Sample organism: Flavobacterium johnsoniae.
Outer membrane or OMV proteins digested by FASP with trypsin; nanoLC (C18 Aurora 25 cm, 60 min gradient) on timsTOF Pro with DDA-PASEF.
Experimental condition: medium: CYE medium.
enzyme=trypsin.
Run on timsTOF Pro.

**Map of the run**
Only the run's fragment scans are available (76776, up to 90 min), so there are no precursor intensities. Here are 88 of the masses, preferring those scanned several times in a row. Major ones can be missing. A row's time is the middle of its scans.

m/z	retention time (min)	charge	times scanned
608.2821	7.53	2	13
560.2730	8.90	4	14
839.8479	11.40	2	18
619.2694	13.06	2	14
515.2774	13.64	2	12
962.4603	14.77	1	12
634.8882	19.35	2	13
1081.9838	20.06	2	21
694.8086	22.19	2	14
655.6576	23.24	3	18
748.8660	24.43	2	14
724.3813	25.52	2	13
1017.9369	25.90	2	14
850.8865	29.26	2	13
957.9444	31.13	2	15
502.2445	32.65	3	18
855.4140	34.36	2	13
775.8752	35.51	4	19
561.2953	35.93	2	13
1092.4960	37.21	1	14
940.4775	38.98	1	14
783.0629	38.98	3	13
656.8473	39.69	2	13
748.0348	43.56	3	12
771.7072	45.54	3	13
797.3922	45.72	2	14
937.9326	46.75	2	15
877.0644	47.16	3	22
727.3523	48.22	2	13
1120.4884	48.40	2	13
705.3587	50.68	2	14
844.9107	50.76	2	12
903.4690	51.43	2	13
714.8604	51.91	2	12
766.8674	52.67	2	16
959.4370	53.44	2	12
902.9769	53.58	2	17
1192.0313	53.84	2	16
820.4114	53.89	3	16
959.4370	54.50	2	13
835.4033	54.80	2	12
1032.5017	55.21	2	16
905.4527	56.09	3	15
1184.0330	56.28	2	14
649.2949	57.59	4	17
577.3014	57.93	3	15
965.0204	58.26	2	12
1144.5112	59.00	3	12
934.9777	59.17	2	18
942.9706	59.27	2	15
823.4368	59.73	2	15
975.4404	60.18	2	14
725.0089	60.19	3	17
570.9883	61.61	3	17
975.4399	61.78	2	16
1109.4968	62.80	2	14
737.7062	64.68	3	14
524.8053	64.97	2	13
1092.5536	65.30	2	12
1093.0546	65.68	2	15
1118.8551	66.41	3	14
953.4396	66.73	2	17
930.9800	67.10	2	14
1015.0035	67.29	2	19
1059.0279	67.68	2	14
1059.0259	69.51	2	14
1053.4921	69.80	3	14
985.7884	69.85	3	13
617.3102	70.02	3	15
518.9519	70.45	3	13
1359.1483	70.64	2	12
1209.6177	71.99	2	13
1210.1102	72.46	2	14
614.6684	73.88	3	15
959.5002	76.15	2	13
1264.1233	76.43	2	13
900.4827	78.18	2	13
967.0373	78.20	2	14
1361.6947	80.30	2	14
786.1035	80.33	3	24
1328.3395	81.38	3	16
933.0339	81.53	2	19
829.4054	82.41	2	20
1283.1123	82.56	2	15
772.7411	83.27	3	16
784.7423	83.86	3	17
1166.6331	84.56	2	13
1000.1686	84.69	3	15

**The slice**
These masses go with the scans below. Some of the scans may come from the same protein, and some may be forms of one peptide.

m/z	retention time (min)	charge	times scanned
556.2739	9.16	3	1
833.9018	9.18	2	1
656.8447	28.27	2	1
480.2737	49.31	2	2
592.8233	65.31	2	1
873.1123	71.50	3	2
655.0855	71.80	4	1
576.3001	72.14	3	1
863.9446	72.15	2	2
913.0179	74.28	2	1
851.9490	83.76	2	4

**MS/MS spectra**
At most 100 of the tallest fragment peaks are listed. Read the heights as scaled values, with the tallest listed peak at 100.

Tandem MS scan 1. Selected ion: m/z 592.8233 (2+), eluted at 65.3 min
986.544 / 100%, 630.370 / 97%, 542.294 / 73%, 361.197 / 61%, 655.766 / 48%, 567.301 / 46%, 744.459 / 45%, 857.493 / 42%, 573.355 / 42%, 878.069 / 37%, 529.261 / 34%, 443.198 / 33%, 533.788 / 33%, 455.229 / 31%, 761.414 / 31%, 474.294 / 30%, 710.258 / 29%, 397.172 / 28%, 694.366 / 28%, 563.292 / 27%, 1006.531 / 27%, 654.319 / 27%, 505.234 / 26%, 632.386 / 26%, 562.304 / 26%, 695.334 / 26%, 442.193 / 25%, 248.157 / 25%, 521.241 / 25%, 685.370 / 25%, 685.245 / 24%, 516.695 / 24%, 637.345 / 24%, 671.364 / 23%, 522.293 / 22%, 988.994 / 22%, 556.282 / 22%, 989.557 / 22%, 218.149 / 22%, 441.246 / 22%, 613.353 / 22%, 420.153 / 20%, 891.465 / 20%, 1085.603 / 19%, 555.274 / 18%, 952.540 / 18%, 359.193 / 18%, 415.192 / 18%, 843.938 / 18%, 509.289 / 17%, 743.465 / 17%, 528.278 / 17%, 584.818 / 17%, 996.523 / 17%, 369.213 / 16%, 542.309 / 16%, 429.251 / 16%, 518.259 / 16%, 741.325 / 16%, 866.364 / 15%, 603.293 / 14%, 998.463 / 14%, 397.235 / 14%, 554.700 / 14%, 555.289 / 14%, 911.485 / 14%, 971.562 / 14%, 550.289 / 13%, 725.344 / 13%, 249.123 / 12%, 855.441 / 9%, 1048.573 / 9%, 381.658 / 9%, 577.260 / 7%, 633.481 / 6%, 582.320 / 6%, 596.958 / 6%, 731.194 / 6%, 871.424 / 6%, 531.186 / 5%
ID: TPENLGVLWR
P(correct): 0.99
What each peak is:
y2 +WR 361.197
y4 +VL 573.355
y5 +G 630.370
y6 +L 743.465
y7 +N 857.493
y7²⁺ 429.251
y8 +E 986.544
y9²⁺ +P 542.294
b4 442.193
b5 +L 555.274
y5-NH3 613.353
y9-NH3²⁺ 533.788

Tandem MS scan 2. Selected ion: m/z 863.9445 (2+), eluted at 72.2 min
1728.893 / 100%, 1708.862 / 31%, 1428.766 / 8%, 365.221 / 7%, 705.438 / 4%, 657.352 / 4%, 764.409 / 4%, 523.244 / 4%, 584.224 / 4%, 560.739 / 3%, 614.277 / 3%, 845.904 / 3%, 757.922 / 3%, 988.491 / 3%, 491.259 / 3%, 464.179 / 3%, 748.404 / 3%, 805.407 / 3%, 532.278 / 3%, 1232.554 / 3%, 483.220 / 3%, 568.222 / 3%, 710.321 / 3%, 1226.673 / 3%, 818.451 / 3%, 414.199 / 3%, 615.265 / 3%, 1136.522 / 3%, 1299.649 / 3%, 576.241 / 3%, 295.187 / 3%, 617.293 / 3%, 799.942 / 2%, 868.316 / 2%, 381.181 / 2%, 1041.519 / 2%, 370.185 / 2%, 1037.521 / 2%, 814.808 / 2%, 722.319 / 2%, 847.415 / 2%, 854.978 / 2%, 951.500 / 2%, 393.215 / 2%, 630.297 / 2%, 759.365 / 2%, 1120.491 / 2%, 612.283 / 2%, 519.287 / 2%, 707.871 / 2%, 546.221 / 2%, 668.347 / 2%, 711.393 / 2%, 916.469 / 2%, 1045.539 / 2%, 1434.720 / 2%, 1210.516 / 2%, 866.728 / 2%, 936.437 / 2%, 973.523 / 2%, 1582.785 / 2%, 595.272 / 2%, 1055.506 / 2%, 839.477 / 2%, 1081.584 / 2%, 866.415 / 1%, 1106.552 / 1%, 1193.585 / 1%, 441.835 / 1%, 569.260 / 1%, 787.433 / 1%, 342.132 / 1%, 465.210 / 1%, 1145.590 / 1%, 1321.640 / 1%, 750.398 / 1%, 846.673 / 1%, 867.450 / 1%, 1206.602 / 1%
ID: EAVNSFDKMNILAFK
P(correct): 0.90
What each peak is:
y3 +AFK 365.221
y6 +NIL 705.438
y10 1226.673
y11²⁺ +S 657.352
b4 414.199
b10 1136.522
b5-H2O 483.220
b6-H2O 630.297
b11-NH3 1232.554

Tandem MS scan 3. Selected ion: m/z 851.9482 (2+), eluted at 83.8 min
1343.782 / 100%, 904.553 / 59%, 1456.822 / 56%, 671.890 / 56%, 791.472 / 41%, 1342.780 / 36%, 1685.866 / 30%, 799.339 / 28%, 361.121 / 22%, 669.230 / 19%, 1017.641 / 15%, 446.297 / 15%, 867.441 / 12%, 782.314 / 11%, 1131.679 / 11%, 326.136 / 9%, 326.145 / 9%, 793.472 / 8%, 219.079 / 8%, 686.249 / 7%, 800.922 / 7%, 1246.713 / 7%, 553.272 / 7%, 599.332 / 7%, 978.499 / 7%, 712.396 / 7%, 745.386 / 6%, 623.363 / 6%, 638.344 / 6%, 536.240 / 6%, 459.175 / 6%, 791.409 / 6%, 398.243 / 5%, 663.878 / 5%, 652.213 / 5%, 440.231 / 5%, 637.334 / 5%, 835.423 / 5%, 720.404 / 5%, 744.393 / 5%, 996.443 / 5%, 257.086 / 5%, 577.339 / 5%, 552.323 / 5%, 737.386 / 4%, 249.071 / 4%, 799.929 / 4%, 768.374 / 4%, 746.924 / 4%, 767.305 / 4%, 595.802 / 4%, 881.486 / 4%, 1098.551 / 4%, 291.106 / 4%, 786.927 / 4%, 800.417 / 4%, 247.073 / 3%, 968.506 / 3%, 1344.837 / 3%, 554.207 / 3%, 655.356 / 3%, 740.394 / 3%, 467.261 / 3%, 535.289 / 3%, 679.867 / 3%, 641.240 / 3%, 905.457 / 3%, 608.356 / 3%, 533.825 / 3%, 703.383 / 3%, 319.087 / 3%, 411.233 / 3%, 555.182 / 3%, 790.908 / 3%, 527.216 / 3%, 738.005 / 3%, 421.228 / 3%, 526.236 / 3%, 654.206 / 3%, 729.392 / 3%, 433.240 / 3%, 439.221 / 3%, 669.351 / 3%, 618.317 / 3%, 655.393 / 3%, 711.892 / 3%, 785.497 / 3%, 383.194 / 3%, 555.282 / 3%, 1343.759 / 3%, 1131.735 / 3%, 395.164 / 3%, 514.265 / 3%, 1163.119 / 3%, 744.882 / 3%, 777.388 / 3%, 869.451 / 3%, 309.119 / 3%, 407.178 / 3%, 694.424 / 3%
ID: DMNPNNIITLMSVLK
P(correct): 0.99
What each peak is:
y4 446.297
y5 +M 577.339
y7 +TL 791.472
y8 +I 904.553
y9 +I 1017.641
y10 +N 1131.679
y11²⁺ +N 623.363
y12 +P 1342.780
y12²⁺ 671.890
y13 +N 1456.822
b2 +DM 247.073
b3 +N 361.121
b6 +PNN 686.249
b7 +I 799.339
y13-NH3²⁺ 720.404
b5-H2O 554.207
b5-NH3 555.182
b6-NH3 669.230
b7-NH3 782.314
b9-NH3 996.443
a2 219.079
int. NPN 326.145
Apparently also in the isolation window: INVALSESTSKLDEVVVMGFASQK, 3+, precursor 851.44. Ions: y4 433.240, y6 637.334, y7 768.374, y8 867.441

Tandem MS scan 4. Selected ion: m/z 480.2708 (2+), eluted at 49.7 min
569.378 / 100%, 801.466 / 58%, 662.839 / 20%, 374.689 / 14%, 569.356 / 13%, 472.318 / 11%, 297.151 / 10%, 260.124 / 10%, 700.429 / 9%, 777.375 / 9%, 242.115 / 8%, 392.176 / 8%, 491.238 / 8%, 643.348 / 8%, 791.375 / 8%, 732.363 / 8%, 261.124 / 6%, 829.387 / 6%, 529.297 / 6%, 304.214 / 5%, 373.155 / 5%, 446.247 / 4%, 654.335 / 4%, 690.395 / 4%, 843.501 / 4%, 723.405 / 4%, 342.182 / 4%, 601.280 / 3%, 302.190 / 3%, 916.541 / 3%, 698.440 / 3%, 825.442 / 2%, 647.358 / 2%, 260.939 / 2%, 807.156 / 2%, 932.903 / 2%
ID: SATMPLAIR
P(correct): 0.99
What each peak is:
y5 569.378
y7 +TM 801.466
b3 +SAT 260.124
b3-H2O 242.115
b4-H2O 373.155
b7-H2O 654.335

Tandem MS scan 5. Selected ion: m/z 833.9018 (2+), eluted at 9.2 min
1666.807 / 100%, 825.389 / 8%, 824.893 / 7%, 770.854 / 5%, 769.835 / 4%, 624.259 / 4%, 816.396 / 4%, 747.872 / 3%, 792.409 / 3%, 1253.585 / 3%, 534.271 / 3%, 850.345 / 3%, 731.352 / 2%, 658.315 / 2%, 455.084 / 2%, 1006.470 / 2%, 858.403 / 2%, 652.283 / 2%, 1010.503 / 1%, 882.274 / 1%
ID: ATDKNQAEFETERK
P(correct): 0.60
What each peak is:
y12²⁺ 747.872
b6 658.315
b8 +AE 858.403
p-H2O²⁺ 824.893
p-NH3²⁺ 825.389
p 1666.807

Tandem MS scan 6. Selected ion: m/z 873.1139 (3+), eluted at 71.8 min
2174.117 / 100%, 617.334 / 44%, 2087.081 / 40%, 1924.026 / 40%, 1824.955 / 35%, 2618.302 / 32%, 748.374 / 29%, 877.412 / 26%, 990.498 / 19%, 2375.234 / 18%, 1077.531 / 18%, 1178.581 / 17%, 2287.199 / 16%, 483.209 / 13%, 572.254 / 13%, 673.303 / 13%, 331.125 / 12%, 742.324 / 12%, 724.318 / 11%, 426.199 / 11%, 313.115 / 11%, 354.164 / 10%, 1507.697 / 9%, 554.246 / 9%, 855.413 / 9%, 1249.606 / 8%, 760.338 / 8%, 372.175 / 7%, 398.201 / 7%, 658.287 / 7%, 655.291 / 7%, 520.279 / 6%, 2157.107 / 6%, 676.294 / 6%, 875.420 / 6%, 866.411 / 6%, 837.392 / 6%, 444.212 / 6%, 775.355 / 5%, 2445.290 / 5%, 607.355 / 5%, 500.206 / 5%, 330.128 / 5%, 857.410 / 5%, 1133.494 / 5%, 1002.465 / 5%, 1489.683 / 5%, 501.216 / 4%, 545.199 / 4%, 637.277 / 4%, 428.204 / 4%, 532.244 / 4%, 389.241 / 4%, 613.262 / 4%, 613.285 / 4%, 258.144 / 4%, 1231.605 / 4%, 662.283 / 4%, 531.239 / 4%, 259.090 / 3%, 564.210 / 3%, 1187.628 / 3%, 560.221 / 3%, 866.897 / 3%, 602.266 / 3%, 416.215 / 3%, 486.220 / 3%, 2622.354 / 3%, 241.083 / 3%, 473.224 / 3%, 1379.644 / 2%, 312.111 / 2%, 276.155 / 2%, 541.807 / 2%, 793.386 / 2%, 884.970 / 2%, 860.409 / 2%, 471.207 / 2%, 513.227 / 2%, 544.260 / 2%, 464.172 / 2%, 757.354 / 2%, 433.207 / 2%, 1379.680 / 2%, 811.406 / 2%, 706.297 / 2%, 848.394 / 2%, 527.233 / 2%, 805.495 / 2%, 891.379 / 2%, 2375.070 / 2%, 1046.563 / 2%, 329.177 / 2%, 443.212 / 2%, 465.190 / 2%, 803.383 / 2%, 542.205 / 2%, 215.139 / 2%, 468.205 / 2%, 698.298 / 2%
ID: DGASISYVGSDENIKEFVVFANKK
P(correct): 0.90
What each peak is:
y5 607.355
y7 +VV 805.495
y16 1824.955
y17 +V 1924.026
y18 +Y 2087.081
y19 +S 2174.117
y20 +I 2287.199
y21²⁺ +S 1187.628
y22 +A 2445.290
b4 331.125
b5 +I 444.212
b6 +S 531.239
b8 +YV 793.386
y19-NH3 2157.107
b4-H2O 313.115
b5-H2O 426.199
b6-H2O 513.227
b7-H2O 676.294
b8-H2O 775.355
b15-NH3²⁺ 760.338
a5 416.215

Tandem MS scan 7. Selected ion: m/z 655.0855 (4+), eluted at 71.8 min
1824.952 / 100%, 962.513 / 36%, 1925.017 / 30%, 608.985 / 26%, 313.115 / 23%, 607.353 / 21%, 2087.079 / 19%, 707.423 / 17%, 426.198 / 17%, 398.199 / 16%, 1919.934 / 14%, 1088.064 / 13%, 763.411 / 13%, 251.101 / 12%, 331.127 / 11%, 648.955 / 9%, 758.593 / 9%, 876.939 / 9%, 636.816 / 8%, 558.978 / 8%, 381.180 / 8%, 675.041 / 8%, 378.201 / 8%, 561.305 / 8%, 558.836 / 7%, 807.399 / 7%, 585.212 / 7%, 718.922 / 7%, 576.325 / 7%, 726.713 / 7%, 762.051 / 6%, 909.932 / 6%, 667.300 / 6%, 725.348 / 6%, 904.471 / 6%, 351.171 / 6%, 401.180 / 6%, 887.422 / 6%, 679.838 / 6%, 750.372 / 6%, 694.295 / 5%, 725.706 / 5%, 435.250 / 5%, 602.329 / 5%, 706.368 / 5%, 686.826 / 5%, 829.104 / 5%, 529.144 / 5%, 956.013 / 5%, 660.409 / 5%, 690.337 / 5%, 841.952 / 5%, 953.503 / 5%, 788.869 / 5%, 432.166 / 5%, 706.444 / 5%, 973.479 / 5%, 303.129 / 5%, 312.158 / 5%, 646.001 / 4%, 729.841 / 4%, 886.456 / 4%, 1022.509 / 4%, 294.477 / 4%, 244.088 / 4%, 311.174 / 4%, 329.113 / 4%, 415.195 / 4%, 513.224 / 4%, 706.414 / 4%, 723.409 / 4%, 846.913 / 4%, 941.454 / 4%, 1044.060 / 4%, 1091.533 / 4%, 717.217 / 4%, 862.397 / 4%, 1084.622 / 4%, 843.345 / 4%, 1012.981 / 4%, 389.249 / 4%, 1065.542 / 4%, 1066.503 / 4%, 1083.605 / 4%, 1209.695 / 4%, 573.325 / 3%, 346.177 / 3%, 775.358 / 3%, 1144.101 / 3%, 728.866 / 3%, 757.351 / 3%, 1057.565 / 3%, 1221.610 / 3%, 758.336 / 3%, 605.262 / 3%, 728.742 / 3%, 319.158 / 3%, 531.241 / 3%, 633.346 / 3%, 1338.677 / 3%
The same neutral mass as scan 6, at another charge and at about the same time. Shared peaks include scan 6's b4, b6, y5, y16 and y18.
ID: DGASISYVGSDENIKEFVVFANKK
P(correct): 0.90
What each peak is:
y3 +NKK 389.249
y5 +FA 607.353
y6 +V 706.414
y10 1209.695
y12²⁺ +NI 718.922
y16 1824.952
y16³⁺ 608.985
y17²⁺ +V 962.513
y18 +Y 2087.079
y18²⁺ 1044.060
y20²⁺ +IS 1144.101
b4 331.127
b6 +IS 531.241
b7 +Y 694.295
y16-NH3²⁺ 904.471
y17-H2O²⁺ 953.503
b4-H2O 313.115
b5-H2O 426.198
b6-H2O 513.224
b8-H2O 775.358
a4 303.129

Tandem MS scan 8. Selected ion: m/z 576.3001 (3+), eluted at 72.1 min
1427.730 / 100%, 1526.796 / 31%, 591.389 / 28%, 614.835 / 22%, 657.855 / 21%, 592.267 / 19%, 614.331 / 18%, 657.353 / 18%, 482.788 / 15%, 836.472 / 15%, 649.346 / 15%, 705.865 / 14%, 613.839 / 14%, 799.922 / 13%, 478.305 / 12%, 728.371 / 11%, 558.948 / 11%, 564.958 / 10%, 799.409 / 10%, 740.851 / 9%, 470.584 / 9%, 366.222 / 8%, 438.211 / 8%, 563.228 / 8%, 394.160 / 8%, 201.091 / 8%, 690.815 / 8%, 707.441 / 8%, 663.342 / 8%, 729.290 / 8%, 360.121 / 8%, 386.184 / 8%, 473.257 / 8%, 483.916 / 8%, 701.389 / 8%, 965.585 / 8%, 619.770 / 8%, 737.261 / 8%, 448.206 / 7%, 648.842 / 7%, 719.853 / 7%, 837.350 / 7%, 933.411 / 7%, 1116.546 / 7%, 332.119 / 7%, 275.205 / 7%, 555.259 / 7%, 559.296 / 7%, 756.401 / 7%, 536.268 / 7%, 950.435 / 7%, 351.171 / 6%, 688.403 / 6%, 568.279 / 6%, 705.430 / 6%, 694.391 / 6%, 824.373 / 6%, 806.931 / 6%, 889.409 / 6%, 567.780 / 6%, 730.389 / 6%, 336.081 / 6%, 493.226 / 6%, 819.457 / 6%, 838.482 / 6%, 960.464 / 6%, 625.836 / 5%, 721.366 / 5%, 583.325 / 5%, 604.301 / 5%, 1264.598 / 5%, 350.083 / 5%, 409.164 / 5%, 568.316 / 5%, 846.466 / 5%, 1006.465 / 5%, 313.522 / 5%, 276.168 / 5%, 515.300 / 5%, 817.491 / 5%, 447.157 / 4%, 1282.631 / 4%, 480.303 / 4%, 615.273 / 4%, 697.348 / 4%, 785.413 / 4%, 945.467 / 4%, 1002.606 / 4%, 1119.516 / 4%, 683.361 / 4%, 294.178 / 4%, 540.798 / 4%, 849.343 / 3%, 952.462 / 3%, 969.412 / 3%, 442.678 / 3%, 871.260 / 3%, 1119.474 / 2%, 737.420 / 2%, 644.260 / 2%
ID: EAVNSFDKMNILAFK
P(correct): 0.99
What each peak is:
y2 +FK 294.178
y4 +LA 478.305
y5 +I 591.389
y6 +N 705.430
y7 +M 836.472
y8²⁺ +K 482.788
y10²⁺ +FD 613.839
y11²⁺ +S 657.353
y12 +N 1427.730
y13 +V 1526.796
y14²⁺ +A 799.409
b2 +EA 201.091
y6-NH3 688.403
y7-NH3 819.457
y11-NH3²⁺ 648.842
y12-NH3²⁺ 705.865
b10-NH3 1119.474
y11²⁺ 13C 657.855

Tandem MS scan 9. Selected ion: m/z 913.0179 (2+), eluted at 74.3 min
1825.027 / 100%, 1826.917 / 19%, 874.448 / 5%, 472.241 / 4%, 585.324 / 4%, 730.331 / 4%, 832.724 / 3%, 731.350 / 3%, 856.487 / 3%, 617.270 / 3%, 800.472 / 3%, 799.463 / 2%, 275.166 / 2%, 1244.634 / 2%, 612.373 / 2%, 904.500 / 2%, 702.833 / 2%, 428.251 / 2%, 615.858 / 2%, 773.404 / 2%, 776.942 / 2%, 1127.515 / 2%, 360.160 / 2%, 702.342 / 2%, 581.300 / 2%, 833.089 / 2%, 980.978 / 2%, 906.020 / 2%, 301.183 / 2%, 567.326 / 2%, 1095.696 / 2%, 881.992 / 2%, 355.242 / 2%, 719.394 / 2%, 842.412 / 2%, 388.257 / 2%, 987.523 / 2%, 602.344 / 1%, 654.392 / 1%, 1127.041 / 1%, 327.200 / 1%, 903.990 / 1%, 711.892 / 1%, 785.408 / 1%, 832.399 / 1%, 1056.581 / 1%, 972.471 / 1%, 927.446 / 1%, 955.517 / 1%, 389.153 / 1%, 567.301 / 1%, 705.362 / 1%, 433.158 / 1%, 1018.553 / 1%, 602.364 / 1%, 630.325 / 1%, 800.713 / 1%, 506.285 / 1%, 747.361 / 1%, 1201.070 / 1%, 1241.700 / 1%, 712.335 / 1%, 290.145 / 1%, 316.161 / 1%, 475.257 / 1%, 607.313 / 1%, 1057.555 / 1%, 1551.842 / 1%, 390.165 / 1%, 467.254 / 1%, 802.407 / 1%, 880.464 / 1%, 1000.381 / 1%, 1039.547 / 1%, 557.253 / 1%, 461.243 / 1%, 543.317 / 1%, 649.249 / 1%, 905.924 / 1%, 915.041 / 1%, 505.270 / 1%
ID: IDMEQLKPLQQLIKQ
P(correct): 0.90
What each peak is:
y2 +KQ 275.166
y3 +I 388.257
y9 1095.696
y14²⁺ 856.487
b3 +IDM 360.160
b5 +EQ 617.270
b6 +L 730.331
b12²⁺ 719.394
y5-NH3 612.373
b6-H2O 712.335
p-NH3²⁺ 904.500
p 1825.027

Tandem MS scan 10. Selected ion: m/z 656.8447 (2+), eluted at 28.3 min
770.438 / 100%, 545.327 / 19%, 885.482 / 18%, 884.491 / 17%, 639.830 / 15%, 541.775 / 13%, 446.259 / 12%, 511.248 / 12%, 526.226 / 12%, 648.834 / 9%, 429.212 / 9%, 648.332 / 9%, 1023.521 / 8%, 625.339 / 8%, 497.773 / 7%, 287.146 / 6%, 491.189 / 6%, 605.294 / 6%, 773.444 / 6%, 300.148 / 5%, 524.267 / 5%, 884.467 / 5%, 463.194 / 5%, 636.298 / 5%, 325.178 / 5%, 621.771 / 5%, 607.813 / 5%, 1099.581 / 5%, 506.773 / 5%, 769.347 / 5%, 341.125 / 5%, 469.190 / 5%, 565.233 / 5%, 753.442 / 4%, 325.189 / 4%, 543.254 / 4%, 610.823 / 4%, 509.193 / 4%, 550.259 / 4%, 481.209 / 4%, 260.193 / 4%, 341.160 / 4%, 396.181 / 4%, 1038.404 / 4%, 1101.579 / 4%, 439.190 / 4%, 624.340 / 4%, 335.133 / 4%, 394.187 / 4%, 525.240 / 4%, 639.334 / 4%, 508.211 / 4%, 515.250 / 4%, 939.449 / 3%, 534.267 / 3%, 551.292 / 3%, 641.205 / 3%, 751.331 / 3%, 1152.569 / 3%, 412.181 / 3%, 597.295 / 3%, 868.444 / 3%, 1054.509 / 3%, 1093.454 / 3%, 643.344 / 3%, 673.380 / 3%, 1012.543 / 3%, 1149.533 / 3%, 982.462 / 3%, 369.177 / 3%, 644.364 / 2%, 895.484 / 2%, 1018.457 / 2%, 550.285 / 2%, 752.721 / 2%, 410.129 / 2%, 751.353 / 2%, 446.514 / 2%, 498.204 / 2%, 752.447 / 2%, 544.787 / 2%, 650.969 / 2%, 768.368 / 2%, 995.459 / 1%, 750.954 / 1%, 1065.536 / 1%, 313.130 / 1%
ID: GGVSQNPQVDALK
P(correct): 0.99
What each peak is:
y2 +LK 260.193
y4 +DA 446.259
y5 +V 545.327
y6 +Q 673.380
y7 +P 770.438
y8 +N 884.491
y9 +Q 1012.543
y9²⁺ 506.773
y10 +S 1099.581
y10²⁺ 550.285
b5 429.212
b6 +N 543.254
b8 +PQ 768.368
b10 +VD 982.462
y9-H2O²⁺ 497.773
y10-NH3²⁺ 541.775
b5-NH3 412.181
b6-H2O 525.240
b6-NH3 526.226
b8-NH3 751.331
b12-NH3 1149.533
p-NH3²⁺ 648.332
int. PQV 325.189
int. PQVDA 511.248
p-NH3²⁺ 13C 648.834

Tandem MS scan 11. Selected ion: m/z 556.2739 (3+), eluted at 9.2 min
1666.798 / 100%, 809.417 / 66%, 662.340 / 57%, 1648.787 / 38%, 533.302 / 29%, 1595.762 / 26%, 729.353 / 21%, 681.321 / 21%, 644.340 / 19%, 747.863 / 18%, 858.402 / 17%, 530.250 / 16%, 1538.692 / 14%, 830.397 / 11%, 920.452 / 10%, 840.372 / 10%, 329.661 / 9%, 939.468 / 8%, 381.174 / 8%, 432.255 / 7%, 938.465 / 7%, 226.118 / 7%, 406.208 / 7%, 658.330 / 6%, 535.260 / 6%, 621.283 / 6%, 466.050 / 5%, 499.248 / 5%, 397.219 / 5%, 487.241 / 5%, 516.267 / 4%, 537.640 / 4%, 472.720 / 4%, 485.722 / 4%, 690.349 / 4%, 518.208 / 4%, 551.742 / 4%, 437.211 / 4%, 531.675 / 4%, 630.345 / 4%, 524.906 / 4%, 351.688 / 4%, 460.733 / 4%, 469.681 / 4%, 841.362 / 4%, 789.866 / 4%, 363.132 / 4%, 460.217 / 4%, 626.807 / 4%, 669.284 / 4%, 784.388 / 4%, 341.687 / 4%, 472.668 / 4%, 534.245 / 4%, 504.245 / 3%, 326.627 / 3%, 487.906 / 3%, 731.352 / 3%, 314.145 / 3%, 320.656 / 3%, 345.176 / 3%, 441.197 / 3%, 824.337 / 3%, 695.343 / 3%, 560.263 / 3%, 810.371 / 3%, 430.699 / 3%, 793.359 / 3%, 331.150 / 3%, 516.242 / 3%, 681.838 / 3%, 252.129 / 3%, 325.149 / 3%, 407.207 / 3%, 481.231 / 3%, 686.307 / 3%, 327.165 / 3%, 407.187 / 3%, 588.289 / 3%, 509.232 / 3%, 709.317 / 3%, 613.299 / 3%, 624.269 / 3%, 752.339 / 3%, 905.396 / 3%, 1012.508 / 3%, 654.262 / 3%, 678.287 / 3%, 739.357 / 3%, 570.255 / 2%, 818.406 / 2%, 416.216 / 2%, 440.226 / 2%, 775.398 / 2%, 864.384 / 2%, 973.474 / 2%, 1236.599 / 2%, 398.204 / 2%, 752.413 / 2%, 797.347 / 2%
ID: ATDKNQAEFETERK
P(correct): 0.99
What each peak is:
y3 +ERK 432.255
y4 +T 533.302
y5 +E 662.340
y6 +F 809.417
y7 +E 938.465
y11²⁺ 690.349
y12²⁺ +D 747.863
y13 +T 1595.762
b4 416.216
b5 +N 530.250
b6²⁺ +Q 329.661
b7 +A 729.353
b8 +E 858.402
y5-H2O 644.340
y7-H2O 920.452
y7-H2O²⁺ 460.733
y11-NH3²⁺ 681.838
y12-NH3²⁺ 739.357
y13-NH3²⁺ 789.866
b4-H2O 398.204
b6-H2O²⁺ 320.656
b8-H2O 840.372
b8-NH3 841.362
b13-NH3²⁺ 752.339
a8 830.397
p 1666.798
int. NQA 314.145
int. TDK-H2O 327.165
int. TDK 345.176
int. ETER 516.242
y7 13C 939.468

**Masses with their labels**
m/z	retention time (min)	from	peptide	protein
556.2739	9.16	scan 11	ATDKNQAEFETERK	Hypothetical lipoprotein (A5FNT5)
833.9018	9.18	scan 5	ATDKNQAEFETERK (uncertain)	Hypothetical lipoprotein (A5FNT5), if the peptide is right
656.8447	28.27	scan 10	GGVSQNPQVDALK	DEAD-box ATP-dependent RNA helicase RhpA (A5FB52)
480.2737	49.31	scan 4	SATMPLAIR	DEAD-box ATP-dependent RNA helicase RhpA (A5FB52)
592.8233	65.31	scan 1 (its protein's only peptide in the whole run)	TPENLGVLWR	rRNA methyltransferase (A0A1J7C5H3) (rests on one peptide)
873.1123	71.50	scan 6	DGASISYVGSDENIKEFVVFANKK	Hypothetical lipoprotein (A5FNT5)
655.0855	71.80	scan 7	DGASISYVGSDENIKEFVVFANKK	Hypothetical lipoprotein (A5FNT5)
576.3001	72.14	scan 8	EAVNSFDKMNILAFK	Hypothetical lipoprotein (A5FNT5)
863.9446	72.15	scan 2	EAVNSFDKMNILAFK	Hypothetical lipoprotein (A5FNT5)
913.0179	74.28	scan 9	IDMEQLKPLQQLIKQ	Hypothetical lipoprotein (A5FNT5)
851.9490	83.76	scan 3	DMNPNNIITLMSVLK	Hypothetical lipoprotein (A5FNT5)

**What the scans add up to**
- Scans 2, 3, 6, 7, 8, 9 and 11: 5 peptides of Hypothetical lipoprotein (Fjoh_0097, A5FNT5). These scans cover residues 61-89, 111-134, 147-161 and 165-179 of its 179 residues. Scan 5 may belong here too.
- Scans 4 and 10: 2 peptides of DEAD-box ATP-dependent RNA helicase RhpA (Fjoh_4573, A5FB52). These scans cover residues 111-123 and 187-195 of its 415 residues.